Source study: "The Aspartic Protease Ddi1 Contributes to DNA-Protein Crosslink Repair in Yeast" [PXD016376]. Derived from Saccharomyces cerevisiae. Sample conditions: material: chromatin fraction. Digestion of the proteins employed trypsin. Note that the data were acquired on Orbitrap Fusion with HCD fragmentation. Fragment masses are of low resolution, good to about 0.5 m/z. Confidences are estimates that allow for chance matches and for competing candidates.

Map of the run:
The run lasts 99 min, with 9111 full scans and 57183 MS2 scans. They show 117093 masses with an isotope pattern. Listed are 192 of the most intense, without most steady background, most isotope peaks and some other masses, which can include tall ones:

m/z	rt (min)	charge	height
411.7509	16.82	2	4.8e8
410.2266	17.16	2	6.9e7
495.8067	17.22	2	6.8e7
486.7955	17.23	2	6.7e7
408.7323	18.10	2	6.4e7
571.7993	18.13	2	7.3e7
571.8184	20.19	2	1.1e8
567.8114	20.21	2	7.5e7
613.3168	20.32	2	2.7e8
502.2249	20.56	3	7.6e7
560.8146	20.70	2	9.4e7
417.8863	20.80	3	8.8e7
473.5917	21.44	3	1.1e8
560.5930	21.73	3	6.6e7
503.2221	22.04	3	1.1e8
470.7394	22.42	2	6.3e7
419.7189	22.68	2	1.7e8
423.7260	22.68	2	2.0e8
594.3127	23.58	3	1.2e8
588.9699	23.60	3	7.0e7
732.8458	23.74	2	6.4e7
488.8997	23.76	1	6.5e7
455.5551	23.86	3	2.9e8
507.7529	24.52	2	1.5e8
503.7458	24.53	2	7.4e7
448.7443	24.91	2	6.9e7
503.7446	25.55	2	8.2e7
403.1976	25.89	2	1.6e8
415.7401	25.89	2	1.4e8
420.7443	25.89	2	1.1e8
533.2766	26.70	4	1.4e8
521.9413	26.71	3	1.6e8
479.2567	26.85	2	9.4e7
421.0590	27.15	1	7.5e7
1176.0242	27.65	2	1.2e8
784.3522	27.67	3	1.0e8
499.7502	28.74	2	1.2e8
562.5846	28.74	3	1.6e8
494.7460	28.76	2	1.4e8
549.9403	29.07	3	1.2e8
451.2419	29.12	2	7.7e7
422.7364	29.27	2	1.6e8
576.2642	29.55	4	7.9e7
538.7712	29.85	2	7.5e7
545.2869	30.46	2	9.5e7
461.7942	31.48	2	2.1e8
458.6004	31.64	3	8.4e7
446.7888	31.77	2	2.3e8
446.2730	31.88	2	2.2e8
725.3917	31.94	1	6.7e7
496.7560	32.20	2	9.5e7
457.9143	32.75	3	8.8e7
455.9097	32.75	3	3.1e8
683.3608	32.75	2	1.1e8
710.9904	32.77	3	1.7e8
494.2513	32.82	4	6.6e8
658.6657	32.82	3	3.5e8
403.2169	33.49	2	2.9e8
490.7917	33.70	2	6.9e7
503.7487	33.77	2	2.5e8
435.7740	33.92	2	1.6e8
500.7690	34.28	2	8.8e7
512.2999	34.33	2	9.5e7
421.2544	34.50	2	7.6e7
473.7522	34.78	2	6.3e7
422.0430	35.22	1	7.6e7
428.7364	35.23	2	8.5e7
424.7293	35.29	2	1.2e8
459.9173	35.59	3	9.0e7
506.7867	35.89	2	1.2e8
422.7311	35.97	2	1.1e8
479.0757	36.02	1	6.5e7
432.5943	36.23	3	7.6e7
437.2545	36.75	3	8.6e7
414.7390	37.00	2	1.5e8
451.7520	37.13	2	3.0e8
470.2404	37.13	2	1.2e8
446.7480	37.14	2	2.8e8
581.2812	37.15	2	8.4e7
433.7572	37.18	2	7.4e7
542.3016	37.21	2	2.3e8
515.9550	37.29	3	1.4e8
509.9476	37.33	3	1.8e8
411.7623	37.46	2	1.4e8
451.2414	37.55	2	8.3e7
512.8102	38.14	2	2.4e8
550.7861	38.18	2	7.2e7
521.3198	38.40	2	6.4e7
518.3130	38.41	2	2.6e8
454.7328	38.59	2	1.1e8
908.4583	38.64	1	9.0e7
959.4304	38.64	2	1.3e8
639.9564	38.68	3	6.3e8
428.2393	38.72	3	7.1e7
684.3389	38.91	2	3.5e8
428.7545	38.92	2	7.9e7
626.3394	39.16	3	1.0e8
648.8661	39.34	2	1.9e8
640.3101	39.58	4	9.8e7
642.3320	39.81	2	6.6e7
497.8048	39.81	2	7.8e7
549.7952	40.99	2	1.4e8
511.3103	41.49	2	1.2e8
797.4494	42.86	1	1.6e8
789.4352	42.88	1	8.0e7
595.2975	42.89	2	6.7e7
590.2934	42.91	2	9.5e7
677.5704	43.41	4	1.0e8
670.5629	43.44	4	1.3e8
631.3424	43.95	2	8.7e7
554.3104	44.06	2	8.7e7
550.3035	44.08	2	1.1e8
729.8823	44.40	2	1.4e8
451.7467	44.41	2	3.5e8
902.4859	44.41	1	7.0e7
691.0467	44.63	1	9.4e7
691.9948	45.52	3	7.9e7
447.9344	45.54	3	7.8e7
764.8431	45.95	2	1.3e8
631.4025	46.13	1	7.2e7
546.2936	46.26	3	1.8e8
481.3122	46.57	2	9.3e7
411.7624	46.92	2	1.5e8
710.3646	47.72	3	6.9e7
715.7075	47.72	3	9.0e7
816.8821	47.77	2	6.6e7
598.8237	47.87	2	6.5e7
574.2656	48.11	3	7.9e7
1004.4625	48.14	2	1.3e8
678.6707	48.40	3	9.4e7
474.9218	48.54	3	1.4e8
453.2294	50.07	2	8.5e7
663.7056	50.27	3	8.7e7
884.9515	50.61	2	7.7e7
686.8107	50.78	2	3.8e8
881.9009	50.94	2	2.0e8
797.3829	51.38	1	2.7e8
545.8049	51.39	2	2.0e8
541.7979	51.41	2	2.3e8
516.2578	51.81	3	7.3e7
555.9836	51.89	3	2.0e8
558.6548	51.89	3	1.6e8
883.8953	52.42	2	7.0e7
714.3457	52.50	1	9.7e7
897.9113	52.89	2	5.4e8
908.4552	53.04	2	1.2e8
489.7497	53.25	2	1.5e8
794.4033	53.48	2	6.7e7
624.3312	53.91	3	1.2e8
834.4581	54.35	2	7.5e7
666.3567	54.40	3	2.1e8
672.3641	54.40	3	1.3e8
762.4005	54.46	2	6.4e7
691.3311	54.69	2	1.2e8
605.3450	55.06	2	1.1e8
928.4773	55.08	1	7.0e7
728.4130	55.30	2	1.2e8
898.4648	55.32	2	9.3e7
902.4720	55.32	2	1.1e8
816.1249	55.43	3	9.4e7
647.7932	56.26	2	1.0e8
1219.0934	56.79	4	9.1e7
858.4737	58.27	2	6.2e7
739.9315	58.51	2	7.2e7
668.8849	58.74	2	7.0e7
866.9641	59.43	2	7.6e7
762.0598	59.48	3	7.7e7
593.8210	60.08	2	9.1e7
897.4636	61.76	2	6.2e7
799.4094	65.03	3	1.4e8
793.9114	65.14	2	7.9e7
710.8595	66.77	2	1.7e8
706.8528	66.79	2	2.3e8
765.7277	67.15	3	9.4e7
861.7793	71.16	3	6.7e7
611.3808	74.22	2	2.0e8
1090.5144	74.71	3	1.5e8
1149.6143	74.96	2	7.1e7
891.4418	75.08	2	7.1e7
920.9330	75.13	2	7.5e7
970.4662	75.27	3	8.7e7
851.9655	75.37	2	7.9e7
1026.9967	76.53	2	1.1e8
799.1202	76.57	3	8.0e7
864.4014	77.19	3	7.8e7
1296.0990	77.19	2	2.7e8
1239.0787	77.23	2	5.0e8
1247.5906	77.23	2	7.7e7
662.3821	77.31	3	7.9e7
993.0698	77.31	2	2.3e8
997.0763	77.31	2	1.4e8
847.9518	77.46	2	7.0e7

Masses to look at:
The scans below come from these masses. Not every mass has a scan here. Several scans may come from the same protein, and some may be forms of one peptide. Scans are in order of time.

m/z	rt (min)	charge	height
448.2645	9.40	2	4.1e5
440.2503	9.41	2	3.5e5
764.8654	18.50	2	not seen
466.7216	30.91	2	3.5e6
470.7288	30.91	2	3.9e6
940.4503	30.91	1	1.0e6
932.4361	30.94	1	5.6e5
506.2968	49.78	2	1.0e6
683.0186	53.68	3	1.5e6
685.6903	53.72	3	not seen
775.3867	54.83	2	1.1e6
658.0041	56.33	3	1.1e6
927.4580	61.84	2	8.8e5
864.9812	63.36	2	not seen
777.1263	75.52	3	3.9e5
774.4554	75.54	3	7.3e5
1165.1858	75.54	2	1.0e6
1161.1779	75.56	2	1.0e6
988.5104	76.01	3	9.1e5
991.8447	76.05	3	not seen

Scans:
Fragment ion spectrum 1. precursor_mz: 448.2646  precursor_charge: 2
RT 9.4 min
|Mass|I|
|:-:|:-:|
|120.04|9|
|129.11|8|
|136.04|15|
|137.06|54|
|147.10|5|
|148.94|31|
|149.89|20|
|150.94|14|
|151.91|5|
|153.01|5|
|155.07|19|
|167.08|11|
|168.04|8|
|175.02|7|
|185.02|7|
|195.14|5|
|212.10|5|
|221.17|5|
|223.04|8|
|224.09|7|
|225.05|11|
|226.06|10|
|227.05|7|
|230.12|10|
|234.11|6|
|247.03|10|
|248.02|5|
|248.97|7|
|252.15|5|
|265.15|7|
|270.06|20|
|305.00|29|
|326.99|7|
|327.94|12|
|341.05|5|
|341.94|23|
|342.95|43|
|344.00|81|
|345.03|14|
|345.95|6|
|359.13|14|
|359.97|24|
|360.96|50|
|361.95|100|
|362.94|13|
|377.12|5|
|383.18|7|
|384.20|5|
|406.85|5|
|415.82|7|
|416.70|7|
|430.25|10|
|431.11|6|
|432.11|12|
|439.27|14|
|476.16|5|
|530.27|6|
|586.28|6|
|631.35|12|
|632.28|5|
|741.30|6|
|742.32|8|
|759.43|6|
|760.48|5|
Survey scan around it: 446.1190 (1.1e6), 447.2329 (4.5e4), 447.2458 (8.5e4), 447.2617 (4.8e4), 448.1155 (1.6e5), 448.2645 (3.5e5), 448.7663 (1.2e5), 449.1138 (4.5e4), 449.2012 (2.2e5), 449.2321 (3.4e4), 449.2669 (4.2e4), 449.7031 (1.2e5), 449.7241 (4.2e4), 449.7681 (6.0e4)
First choice: K[+8.0142]QTFIDK[+8.0142] (high, 99%)
From: Ubiquitin carboxyl-terminal hydrolase 3 (UBP3, Q01477)
Identified fragments: F immonium (120.04), y1-H2O (137.06), y1 (155.07), b2-H2O (247.03), y2-H2O (252.15), b2 (265.15), y2 (270.06), y3 (383.18), p-H2O 2+ (439.27), y4 (530.27), y5 (631.35), y5 isotope (632.28), y6-NH3 (742.32), y6 (759.43)

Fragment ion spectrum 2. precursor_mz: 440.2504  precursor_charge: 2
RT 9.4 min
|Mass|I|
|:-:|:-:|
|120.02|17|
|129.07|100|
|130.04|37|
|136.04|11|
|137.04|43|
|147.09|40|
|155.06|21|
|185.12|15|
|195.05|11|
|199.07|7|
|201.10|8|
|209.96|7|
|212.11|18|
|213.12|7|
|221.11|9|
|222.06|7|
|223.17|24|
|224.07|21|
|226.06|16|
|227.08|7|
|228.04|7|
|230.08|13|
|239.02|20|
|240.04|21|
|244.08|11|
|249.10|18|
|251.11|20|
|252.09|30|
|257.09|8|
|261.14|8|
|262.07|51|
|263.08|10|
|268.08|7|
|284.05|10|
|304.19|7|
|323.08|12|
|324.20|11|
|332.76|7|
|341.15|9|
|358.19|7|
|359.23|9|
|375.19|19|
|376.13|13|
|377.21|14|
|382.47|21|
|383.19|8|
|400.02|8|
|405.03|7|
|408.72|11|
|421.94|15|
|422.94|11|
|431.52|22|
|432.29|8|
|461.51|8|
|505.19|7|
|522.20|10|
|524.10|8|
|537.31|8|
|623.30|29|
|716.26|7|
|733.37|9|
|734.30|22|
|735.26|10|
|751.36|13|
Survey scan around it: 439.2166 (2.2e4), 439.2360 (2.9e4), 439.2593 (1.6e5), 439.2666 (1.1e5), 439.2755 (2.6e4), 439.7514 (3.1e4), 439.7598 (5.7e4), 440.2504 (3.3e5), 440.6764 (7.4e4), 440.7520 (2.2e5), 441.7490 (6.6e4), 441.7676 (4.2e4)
First choice: KQTFIDK (high, 99%)
From: Ubiquitin carboxyl-terminal hydrolase 3 (UBP3, Q01477)
Identified fragments: F immonium (120.02), y1-H2O (129.07), y1 (147.09), b2-H2O (239.02), b2-NH3 (240.04), b2 (257.09), y2 (262.07), b3-NH3 (341.15), y3 (375.19), p-H2O 2+ (431.52), y4 (522.20), y5 (623.30), b6-NH3 (716.26), b6 (733.37), y6 (751.36)

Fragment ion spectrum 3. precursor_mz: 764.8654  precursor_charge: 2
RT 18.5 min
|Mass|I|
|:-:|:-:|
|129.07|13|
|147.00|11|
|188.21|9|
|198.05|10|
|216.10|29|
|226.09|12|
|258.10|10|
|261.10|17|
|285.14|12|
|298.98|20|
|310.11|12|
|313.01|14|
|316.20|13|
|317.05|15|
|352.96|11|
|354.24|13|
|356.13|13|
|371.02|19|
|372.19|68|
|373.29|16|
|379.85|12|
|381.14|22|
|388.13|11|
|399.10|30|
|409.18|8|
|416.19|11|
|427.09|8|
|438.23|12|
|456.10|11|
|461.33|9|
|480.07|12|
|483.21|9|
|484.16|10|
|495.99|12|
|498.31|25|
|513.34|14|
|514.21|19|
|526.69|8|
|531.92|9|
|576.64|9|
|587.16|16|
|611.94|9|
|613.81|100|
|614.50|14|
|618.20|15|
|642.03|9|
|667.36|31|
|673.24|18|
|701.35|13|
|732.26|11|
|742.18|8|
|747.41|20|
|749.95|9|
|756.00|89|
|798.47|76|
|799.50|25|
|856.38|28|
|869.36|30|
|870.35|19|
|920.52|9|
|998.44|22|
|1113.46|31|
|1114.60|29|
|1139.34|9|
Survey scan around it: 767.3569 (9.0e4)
First choice: QSTVDEAPNSQPQK (high, 99%)
From: Vacuolar protein sorting-associated protein 72 (VPS72, Q03388)
Identified fragments: y1-H2O (129.07), y1 (147.00), b2-H2O (198.05), b2 (216.10), y2-NH3 (258.10), b3 (317.05), y3-H2O (354.24), y3 (372.19), y3 isotope (373.29), a4 (388.13), b4-NH3 (399.10), b4 (416.19), y4-NH3 (483.21), b5-NH3 (514.21), y5 (587.16), y6 (701.35), p-H2O 2+ (756.00), y7 (798.47), y7 isotope (799.50), y8 (869.36), y8 isotope (870.35), y9 (998.44), y10 (1113.46)

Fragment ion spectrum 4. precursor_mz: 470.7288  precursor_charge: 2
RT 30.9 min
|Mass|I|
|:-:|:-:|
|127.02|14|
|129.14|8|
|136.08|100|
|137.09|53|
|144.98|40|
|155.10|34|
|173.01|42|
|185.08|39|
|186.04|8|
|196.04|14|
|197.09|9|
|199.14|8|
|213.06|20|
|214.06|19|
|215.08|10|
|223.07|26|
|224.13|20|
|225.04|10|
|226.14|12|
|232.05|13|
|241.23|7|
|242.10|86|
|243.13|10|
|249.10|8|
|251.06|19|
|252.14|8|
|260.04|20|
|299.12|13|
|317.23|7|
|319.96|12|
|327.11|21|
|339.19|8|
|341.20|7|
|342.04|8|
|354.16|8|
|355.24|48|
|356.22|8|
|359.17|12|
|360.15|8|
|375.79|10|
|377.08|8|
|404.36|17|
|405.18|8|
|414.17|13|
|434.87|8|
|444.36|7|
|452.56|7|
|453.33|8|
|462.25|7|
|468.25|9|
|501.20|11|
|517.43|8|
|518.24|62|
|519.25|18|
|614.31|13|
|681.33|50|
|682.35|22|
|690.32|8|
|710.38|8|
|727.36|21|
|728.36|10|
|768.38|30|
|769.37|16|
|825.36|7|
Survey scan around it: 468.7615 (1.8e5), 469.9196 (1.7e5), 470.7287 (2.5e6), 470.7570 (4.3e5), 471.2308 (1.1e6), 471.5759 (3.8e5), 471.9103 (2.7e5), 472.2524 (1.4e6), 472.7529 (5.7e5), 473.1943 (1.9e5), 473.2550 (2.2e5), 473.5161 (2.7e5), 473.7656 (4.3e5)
First choice: DGSYYLSK[+8.0142] (high, 99%)
From: Low-affinity glucose transporter HXT3 (HXT3, P32466)
Identified fragments: Y immonium (136.08), a2 (144.98), y1 (155.10), b2 (173.01), a3 (232.05), y2 (242.10), b3 (260.04), y5 2+ (341.20), y3 (355.24), y3 isotope (356.22), y4-NH3 (501.20), y4 (518.24), y4 isotope (519.25), y5 (681.33), y5 isotope (682.35), y6 (768.38), y6 isotope (769.37), y7 (825.36)

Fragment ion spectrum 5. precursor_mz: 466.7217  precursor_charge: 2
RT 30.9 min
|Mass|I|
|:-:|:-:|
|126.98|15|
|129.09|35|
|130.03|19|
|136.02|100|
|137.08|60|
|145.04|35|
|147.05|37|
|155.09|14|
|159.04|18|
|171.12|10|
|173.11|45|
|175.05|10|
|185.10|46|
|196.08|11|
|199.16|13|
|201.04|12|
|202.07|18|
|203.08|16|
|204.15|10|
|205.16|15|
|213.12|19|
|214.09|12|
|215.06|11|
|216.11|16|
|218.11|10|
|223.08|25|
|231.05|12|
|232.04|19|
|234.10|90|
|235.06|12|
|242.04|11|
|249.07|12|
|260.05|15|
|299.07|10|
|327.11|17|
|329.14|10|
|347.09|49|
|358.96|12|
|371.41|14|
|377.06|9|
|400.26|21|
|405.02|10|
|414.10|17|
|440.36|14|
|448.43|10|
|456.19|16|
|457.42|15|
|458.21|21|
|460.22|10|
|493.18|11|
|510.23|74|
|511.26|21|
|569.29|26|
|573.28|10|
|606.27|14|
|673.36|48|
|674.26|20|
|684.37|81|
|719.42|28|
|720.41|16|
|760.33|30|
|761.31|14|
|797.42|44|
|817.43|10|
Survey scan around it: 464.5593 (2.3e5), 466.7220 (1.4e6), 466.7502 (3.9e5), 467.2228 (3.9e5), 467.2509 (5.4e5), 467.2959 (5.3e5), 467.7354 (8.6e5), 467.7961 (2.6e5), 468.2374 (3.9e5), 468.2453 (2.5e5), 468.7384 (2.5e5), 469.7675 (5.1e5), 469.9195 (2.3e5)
Compared with scan 4, the neutral mass is about 8.01 Da lighter. The peaks in common include scan 4's b2 and b3. Shifted by that mass: scan 4's y1 to 147.05, y2 to 234.10, y3 to 347.09, y4 to 510.23, y5 to 673.36.
First choice: DGSYYLSK (high, 99%)
From: Low-affinity glucose transporter HXT3 (HXT3, P32466)
Identified fragments: y1-H2O (129.09), Y immonium (136.02), a2 (145.04), y1 (147.05), b2-H2O (155.09), b2 (173.11), y2-H2O (216.11), a3 (232.04), y2 (234.10), b3-H2O (242.04), b3 (260.05), y3-H2O (329.14), y3 (347.09), b4-H2O (405.02), y4-NH3 (493.18), y4 (510.23), y4 isotope (511.26), y5 (673.36), y5 isotope (674.26), y6 (760.33), y6 isotope (761.31), y7 (817.43)

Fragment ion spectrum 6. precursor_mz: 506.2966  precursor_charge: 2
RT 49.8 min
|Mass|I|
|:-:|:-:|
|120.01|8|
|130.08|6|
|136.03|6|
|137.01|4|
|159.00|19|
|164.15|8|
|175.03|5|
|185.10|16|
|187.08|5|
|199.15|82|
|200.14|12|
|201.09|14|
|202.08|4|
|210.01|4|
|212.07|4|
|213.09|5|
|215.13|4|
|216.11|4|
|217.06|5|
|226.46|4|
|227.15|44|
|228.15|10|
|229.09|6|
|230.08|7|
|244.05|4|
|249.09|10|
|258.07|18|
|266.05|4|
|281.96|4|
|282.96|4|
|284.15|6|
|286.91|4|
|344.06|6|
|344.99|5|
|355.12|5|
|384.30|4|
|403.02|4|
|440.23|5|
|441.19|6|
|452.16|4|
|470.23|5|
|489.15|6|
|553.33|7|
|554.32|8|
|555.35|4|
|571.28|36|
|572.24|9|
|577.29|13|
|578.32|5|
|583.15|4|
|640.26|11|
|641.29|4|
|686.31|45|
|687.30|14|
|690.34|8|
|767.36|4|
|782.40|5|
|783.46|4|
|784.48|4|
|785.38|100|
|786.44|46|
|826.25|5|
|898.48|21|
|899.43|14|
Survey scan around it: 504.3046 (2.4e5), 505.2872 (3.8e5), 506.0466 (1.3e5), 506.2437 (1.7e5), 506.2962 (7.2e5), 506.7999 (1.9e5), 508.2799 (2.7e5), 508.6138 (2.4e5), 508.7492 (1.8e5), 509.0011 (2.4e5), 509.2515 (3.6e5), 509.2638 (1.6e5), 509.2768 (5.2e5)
First choice: ILVDTWVR[+10.0083] (high, 99%)
From: Serine/threonine-protein kinase PSK2 (PSK2, Q08217) (or a close relative)
Identified fragments: W immonium (159.00), y1 (185.10), a2 (199.15), b2 (227.15), y2 (284.15), b4 (441.19), y3 (470.23), y4-H2O (553.33), y4-NH3 (554.32), y4 (571.28), y4 isotope (572.24), y5 (686.31), y5 isotope (687.30), y6-H2O (767.36), y6 (785.38), y6 isotope (786.44), y7 (898.48), y7 isotope (899.43)

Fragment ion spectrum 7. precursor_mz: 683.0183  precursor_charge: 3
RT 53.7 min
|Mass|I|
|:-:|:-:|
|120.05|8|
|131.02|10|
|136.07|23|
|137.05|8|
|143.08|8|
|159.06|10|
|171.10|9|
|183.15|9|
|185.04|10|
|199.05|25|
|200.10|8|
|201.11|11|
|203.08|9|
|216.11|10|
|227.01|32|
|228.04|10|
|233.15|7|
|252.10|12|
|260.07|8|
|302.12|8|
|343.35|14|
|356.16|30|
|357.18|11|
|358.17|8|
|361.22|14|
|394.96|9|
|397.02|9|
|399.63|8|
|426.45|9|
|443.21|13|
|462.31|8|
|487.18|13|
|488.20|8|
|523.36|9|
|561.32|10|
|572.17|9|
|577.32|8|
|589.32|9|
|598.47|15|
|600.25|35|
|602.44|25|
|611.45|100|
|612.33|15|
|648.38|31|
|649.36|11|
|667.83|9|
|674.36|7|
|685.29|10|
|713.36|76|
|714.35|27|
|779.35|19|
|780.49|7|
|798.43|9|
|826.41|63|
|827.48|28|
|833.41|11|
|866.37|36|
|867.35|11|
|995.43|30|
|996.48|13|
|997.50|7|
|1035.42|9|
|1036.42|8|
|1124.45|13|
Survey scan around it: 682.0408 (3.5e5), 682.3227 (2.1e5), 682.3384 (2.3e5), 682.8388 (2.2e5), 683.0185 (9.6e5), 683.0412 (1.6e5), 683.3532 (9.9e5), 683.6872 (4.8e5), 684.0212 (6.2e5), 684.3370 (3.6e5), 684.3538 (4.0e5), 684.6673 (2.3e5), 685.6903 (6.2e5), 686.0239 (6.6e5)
First choice: YGHELIIPEESMSSITLK (high, 99%)
From: Ubiquitin carboxyl-terminal hydrolase 3 (UBP3, Q01477)
Identified fragments: Y immonium (136.07), b2-H2O (203.08), y2 (260.07), b3 (358.17), y3 (361.22), b8 2+ (462.31), b4 (487.18), y5 (561.32), b5 (600.25), y11-H2O 2+ (602.44), y11 2+ (611.45), y6 (648.38), y6 isotope (649.36), y12 2+ (667.83), a6 (685.29), b6 (713.36), b6 isotope (714.35), y7 (779.35), y7 isotope (780.49), a7 (798.43), b7 (826.41), b7 isotope (827.48), y8 (866.37), y8 isotope (867.35), y9 (995.43), y9 isotope (996.48), y10 (1124.45)

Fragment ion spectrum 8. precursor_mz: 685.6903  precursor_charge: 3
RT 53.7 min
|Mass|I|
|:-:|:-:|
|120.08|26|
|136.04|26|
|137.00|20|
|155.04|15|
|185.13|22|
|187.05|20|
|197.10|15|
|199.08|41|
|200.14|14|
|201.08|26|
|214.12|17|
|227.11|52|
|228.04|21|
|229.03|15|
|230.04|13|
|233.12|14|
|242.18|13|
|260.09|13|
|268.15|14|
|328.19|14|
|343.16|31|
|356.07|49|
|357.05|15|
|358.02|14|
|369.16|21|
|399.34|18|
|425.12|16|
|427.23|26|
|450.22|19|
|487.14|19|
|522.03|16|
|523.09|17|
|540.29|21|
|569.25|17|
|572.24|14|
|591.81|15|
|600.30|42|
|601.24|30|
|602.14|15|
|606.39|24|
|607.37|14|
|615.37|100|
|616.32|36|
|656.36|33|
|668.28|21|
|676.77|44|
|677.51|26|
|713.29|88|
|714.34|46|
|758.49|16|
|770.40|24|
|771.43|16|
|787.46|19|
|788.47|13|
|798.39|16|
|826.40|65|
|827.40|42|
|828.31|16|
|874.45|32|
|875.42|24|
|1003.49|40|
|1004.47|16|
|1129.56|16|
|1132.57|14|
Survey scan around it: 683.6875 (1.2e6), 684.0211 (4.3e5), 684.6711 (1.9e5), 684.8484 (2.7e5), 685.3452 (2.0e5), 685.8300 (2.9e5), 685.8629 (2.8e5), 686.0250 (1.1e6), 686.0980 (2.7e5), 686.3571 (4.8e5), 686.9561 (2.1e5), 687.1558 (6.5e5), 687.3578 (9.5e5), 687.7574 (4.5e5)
Against scan 7, this peptide measures about 8.02 Da heavier. Recurring here: that scan's b4, b5, b6 and b7. Shifted by that mass: that scan's y2 to 268.15, y3 to 369.16, y5 to 569.25, y6 to 656.36, y7 to 787.46.
First choice: YGHELIIPEESMSSITLK[+8.0142] (high, 99%)
From: Ubiquitin carboxyl-terminal hydrolase 3 (UBP3, Q01477)
Identified fragments: Y immonium (136.04), y1 (155.04), y3 2+ (185.13), y2 (268.15), y3 (369.16), b4 (487.14), y5 (569.25), a5 (572.24), b5 (600.30), y11 2+ (615.37), y6 (656.36), b6 (713.29), b6 isotope (714.34), y7-NH3 (770.40), y7 (787.46), a7 (798.39), b7 (826.40), b7 isotope (827.40), y8 (874.45), y9 (1003.49), y9 isotope (1004.47), y10 (1132.57)

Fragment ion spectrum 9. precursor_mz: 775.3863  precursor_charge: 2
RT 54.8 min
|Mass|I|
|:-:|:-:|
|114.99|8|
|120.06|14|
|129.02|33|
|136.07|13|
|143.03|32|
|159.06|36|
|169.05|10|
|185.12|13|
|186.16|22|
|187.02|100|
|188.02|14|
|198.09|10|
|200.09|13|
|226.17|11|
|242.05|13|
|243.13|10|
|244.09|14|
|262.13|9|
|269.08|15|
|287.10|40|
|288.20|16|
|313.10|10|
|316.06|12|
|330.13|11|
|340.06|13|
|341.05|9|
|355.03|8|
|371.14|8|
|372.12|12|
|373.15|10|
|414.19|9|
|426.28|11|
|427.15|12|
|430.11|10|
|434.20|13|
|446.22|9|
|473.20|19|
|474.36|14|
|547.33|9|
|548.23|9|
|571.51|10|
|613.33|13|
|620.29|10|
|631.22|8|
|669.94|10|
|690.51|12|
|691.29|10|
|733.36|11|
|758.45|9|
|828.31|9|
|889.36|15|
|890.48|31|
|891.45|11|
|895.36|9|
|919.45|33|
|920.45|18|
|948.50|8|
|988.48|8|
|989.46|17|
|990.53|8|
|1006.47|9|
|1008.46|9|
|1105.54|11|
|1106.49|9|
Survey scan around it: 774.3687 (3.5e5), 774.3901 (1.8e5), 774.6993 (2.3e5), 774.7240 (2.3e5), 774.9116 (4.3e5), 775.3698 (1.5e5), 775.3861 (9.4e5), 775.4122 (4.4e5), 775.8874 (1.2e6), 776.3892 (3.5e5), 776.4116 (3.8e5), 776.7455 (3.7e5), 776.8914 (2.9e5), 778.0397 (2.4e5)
First choice: AAGSASWGELFTGKPA (high, 99%)
From: Low-affinity glucose transporter HXT3 (HXT3, P32466)
Identified fragments: a2 (114.99), F immonium (120.06), b2 (143.03), W immonium (159.06), y2-H2O (169.05), y2 (187.02), b3 (200.09), b4-H2O (269.08), b4 (287.10), a5 (330.13), b5-H2O (340.06), y4 (372.12), b6-H2O (427.15), y5 (473.20), b7-H2O (613.33), y6 (620.29), b7 (631.22), y7 (733.36), y9 (919.45), y9 isotope (920.45), y10 (1105.54), y10 isotope (1106.49)

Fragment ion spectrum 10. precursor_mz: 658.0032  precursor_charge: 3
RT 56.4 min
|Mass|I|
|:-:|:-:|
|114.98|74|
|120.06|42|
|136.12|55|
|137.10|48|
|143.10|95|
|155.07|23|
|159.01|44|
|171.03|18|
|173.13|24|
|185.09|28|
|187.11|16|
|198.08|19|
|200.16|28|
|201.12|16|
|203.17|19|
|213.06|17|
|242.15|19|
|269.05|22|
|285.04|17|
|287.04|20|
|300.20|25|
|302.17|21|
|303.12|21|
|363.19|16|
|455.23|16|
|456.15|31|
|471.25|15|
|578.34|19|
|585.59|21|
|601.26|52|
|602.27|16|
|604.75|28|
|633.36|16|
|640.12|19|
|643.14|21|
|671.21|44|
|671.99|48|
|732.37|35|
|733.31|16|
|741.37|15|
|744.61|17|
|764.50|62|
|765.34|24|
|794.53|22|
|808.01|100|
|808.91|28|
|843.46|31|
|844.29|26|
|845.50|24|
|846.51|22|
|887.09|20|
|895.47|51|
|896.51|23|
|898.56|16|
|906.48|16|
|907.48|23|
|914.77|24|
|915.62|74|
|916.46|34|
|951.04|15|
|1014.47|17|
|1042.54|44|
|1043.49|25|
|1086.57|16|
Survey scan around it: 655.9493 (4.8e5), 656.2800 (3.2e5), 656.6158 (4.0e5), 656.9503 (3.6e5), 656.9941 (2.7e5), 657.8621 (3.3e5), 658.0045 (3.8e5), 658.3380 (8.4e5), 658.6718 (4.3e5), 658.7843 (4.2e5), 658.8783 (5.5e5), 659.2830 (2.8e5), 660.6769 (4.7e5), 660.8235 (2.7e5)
Relative to scan 9, this peptide measures about 422.23 Da heavier. The peaks in common include scan 9's b2, b3 and b4. Moved by the same mass: scan 9's y4 to 794.53 (y7 here), y5 to 895.47 (y8 here), y6 to 1042.54 (y9 here).
First choice: AAGSASWGELFTGK[+8.0142]PAMFK[+8.0142] (high, 99%)
From: Low-affinity glucose transporter HXT3 (HXT3, P32466)
Identified fragments: a2 (114.98), F immonium (120.06), b2 (143.10), y1 (155.07), W immonium (159.01), b3 (200.16), b4-H2O (269.05), b4 (287.04), y2 (302.17), y10 2+ (578.34), y5 (601.26), y5 isotope (602.27), y11 2+ (643.14), y12 2+ (671.21), y13 2+ (764.50), y7 (794.53), y14 2+ (808.01), y15 2+ (843.46), y16 2+ (887.09), y8 (895.47), y8 isotope (896.51), y17-H2O 2+ (906.48), y17 2+ (915.62), y18 2+ (951.04), y9 (1042.54), y9 isotope (1043.49)

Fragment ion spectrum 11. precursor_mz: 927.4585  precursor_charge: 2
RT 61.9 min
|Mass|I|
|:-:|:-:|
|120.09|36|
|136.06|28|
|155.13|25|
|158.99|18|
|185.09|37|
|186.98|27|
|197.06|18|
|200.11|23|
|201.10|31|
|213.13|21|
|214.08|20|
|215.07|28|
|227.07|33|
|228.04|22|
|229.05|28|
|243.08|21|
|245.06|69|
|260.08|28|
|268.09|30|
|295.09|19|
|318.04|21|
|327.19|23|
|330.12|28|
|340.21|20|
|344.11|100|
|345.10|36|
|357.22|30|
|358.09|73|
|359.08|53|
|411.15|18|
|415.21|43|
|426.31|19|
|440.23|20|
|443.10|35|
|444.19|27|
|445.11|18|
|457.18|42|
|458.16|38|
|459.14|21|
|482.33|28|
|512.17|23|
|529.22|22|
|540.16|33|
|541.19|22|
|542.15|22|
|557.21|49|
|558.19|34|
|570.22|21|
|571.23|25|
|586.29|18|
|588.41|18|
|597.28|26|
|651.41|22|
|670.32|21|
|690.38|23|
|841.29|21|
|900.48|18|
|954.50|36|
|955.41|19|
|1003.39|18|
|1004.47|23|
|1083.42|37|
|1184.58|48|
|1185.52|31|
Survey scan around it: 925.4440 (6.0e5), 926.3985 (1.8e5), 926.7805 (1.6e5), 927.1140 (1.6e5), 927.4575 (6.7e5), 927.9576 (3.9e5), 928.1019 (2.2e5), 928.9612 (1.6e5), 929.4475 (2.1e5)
First choice: IDDVNITELEDDDVLK[+8.0142] (high, 99%)
From: Ubiquitin carboxyl-terminal hydrolase 3 (UBP3, Q01477)
Identified fragments: y1 (155.13), a2 (201.10), b2 (229.05), y2 (268.09), b3 (344.11), a4 (415.21), b4 (443.10), y4 (482.33), a5 (529.22), b5-NH3 (540.16), y9 2+ (542.15), b5 (557.21), y5 (597.28), b6 (670.32), y7 (841.29), b8 (900.48), y8 (954.50), y8 isotope (955.41), y9 (1083.42), y10 (1184.58), y10 isotope (1185.52)

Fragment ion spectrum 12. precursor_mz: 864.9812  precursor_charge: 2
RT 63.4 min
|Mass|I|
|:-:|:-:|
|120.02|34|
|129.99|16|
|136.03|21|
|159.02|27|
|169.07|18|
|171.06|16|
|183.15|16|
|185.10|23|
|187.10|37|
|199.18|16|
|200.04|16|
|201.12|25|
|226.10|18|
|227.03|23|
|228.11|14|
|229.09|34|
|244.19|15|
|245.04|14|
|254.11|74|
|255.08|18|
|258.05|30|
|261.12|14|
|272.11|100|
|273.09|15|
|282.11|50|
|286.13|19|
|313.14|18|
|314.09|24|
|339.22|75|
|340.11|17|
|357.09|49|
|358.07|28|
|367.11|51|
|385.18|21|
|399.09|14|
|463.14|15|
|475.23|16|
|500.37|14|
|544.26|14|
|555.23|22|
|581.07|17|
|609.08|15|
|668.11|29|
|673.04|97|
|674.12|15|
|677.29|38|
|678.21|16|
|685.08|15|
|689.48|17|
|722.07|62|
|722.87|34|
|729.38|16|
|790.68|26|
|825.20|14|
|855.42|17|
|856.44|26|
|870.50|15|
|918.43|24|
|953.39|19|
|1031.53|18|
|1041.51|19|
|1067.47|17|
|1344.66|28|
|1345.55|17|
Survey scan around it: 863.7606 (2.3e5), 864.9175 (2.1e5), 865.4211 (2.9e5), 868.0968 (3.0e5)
First choice: LGTIPSEIQIMATLNK (high, 99%)
From: Serine/threonine-protein kinase PSK2 (PSK2, Q08217) (or a close relative)
Identified fragments: b2 (171.06), a3 (244.19), b3-H2O (254.11), y2 (261.12), b3 (272.11), b4-H2O (367.11), b4 (385.18), y4 (475.23), y10 2+ (581.07), y12 2+ (673.04), y6 (677.29), y6 isotope (678.21), y13 2+ (729.38), y8 (918.43), y9 (1031.53), y12 (1344.66), y12 isotope (1345.55)

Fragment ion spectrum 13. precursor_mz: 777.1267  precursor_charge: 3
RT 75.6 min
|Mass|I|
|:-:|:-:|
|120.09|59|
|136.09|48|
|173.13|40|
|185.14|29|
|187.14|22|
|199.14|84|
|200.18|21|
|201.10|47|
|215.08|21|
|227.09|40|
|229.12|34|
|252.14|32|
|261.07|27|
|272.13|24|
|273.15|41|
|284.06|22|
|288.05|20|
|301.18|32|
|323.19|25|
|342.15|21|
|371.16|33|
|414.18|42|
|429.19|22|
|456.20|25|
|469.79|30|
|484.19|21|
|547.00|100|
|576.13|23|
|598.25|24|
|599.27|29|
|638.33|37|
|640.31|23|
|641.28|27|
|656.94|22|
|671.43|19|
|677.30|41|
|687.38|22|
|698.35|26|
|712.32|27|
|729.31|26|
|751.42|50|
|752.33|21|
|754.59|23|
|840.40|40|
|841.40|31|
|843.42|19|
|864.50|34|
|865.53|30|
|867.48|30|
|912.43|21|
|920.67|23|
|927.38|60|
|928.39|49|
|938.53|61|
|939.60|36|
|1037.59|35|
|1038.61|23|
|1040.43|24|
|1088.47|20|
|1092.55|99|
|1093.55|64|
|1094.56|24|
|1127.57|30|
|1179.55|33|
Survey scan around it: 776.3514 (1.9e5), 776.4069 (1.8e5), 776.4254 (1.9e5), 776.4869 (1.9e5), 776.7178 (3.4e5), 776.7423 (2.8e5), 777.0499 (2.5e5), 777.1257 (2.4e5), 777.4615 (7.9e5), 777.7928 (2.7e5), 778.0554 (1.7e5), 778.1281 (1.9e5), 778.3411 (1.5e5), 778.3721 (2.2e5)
First choice: IISGLGVGGIAVLSPMLISEVAPK[+8.0142] (fairly high, 95%)
From: Low-affinity glucose transporter HXT3 (HXT3, P32466) (or a close relative)
Identified fragments: a2 (199.14), b2 (227.09), y2 (252.14), y3 (323.19), b4 (371.16), b11 2+ (469.79), b5 (484.19), y10 2+ (547.00), b13 2+ (576.13), y6 (638.33), b7 (640.31), y13-H2O 2+ (687.38), y7 (751.42), y7 isotope (752.33), y8 (864.50), b10 (867.48), b11 (938.53), b11 isotope (939.60), b12 (1037.59), b12 isotope (1038.61), b23 2+ (1088.47), y10 (1092.55), y10 isotope (1093.55), y11 (1179.55)

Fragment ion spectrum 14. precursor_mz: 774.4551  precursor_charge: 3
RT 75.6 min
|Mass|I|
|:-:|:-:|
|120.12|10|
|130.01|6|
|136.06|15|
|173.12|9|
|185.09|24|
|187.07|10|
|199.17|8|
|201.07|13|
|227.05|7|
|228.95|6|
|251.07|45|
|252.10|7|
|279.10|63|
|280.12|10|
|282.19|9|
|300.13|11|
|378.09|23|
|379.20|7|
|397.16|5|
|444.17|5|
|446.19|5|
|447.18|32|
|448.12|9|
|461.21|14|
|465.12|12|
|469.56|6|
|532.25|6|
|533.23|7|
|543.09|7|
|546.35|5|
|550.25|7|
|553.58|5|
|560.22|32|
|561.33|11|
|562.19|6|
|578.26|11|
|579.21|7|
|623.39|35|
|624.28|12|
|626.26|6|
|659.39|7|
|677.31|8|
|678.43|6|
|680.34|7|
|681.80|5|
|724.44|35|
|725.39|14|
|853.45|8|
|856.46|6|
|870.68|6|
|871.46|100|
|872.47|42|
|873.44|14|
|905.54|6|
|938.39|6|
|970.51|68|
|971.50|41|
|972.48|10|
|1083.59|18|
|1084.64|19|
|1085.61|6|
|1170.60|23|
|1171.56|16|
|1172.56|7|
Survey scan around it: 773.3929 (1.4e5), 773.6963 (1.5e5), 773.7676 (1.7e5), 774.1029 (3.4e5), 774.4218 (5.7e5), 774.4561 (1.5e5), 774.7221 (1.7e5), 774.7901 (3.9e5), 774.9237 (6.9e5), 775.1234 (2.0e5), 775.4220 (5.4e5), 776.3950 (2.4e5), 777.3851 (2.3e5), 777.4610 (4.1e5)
Compared with scan 13, this peptide measures about 8.01 Da lighter. Recurring here: scan 13's b11. Moved by the same mass: that scan's y8 to 856.46, y10 to 1084.64.
First choice: IISGLGVGGIAVLSPMLISEVAPK (fairly high, 85%); else none of these (very low, 15%)
From: Low-affinity glucose transporter HXT3 (HXT3, P32466) (or a close relative)
Identified fragments: y1-NH3 (130.01), a2 (199.17), y4-NH3 (397.16), b16-H2O 2+ (724.44), y8 (856.46), b11 (938.39), y9-NH3 (970.51), y9-NH3 isotope (971.50), y10 (1084.64), y10 isotope (1085.61)

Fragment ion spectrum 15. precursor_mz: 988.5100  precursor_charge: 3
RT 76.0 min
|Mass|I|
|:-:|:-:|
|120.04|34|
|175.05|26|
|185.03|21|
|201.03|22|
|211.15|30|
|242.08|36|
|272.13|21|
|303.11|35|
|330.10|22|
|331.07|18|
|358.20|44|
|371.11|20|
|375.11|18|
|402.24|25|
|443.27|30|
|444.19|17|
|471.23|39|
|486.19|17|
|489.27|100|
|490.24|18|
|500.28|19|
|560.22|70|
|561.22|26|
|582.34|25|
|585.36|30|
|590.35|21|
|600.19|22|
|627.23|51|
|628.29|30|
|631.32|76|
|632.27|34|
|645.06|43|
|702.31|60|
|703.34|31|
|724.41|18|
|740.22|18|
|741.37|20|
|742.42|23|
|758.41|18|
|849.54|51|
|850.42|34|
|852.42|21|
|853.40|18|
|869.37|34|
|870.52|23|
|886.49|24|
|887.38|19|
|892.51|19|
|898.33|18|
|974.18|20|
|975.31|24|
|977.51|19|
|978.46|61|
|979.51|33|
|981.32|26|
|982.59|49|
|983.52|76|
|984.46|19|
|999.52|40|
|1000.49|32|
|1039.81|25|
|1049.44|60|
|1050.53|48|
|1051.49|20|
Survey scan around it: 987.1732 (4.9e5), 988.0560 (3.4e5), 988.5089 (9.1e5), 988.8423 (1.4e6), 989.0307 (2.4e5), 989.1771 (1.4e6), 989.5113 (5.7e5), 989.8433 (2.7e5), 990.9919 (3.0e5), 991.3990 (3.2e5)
First choice: ENSSNLIQLPLFINTTEAEFAAASVQR (high, 99%)
From: Ubiquitin carboxyl-terminal hydrolase 3 (UBP3, Q01477)
Identified fragments: F immonium (120.04), y1 (175.05), y2 (303.11), y3 (402.24), y4 (489.27), y4 isotope (490.24), y5 (560.22), y5 isotope (561.22), b6-H2O (627.23), y6 (631.32), y6 isotope (632.27), y7 (702.31), y7 isotope (703.34), b7-H2O (740.22), b7-NH3 (741.37), b7 (758.41), y8 (849.54), y8 isotope (850.42), b8 (886.49), y9 (978.46), y9 isotope (979.51), p-H2O 3+ (982.59), b9 (999.52), b9 isotope (1000.49), y19 2+ (1039.81), y10 (1049.44), y10 isotope (1050.53)

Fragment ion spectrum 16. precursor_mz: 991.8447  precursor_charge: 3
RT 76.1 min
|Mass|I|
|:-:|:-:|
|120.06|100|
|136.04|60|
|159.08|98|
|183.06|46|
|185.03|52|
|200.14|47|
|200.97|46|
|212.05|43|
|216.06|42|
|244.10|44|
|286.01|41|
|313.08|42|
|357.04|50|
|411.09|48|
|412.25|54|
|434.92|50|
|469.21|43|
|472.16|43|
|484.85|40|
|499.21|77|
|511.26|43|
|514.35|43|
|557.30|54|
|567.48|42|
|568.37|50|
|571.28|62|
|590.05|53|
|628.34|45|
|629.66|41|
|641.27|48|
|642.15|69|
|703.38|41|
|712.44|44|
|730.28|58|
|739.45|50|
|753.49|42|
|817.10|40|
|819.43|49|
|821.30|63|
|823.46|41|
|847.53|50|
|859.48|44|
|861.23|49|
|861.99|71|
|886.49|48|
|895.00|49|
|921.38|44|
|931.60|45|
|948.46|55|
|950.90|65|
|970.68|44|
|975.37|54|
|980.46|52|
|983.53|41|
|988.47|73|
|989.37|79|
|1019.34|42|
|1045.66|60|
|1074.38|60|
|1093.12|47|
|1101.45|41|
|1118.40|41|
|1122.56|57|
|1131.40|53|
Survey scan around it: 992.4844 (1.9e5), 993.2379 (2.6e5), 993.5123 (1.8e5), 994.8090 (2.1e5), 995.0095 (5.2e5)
Compared with scan 15, the neutral mass is about 10.00 Da heavier. Shared peaks include scan 15's b8. Moved by the same mass: that scan's y1 to 185.03, y2 to 313.08, y3 to 412.25, y4 to 499.21, y6 to 641.27.
First choice: ENSSNLIQLPLFINTTEAEFAAASVQR[+10.0083] (fairly high, 90%)
From: Ubiquitin carboxyl-terminal hydrolase 3 (UBP3, Q01477)
Identified fragments: F immonium (120.06), y1 (185.03), a2 (216.06), b2 (244.10), y2 (313.08), y3 (412.25), y4 (499.21), y6 (641.27), y7 (712.44), y8 (859.48), b8 (886.49), y9 (988.47), b20 2+ (1131.40)

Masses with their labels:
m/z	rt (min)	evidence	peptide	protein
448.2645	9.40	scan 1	K[+8.0142]QTFIDK[+8.0142]	UBP3
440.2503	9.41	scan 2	KQTFIDK	UBP3
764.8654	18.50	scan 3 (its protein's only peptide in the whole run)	QSTVDEAPNSQPQK	VPS72 (rests on one peptide)
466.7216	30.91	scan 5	DGSYYLSK	HXT3
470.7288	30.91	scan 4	DGSYYLSK[+8.0142]	HXT3
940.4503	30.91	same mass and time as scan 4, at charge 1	DGSYYLSK[+8.0142]	HXT3
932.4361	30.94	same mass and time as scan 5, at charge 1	DGSYYLSK	HXT3
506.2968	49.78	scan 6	ILVDTWVR[+10.0083]	PSK2 (or a close relative)
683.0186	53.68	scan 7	YGHELIIPEESMSSITLK	UBP3
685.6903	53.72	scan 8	YGHELIIPEESMSSITLK[+8.0142]	UBP3
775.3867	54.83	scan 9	AAGSASWGELFTGKPA	HXT3
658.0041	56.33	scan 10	AAGSASWGELFTGK[+8.0142]PAMFK[+8.0142]	HXT3
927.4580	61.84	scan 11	IDDVNITELEDDDVLK[+8.0142]	UBP3
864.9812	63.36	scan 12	LGTIPSEIQIMATLNK	PSK2 (or a close relative)
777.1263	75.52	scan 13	IISGLGVGGIAVLSPMLISEVAPK[+8.0142]	HXT3 (or a close relative)
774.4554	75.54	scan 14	IISGLGVGGIAVLSPMLISEVAPK	HXT3 (or a close relative)
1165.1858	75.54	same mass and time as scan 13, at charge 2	IISGLGVGGIAVLSPMLISEVAPK[+8.0142]	HXT3 (or a close relative)
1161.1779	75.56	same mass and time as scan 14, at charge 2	IISGLGVGGIAVLSPMLISEVAPK	HXT3 (or a close relative)
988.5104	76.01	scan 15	ENSSNLIQLPLFINTTEAEFAAASVQR	UBP3
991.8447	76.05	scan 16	ENSSNLIQLPLFINTTEAEFAAASVQR[+10.0083]	UBP3

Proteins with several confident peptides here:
- Scans 1, 2, 7, 8, 11, 15 and 16: 4 peptides of Ubiquitin carboxyl-terminal hydrolase 3 (UBP3, Q01477). These scans cover residues 198-224, 767-773, 816-833 and 877-892 of its 912 residues.
- Scans 4, 5, 9, 10, 13 and 14: 4 peptides of Low-affinity glucose transporter HXT3 (HXT3, P32466). These scans cover residues 102-109, 172-195 and 302-320 of its 567 residues. 1 of the peptides could also come from a close relative.
- Scans 6 and 12: 2 peptides of Serine/threonine-protein kinase PSK2 (PSK2, Q08217). These scans cover residues 877-884 and 888-903 of its 1101 residues. Each could also come from a close relative.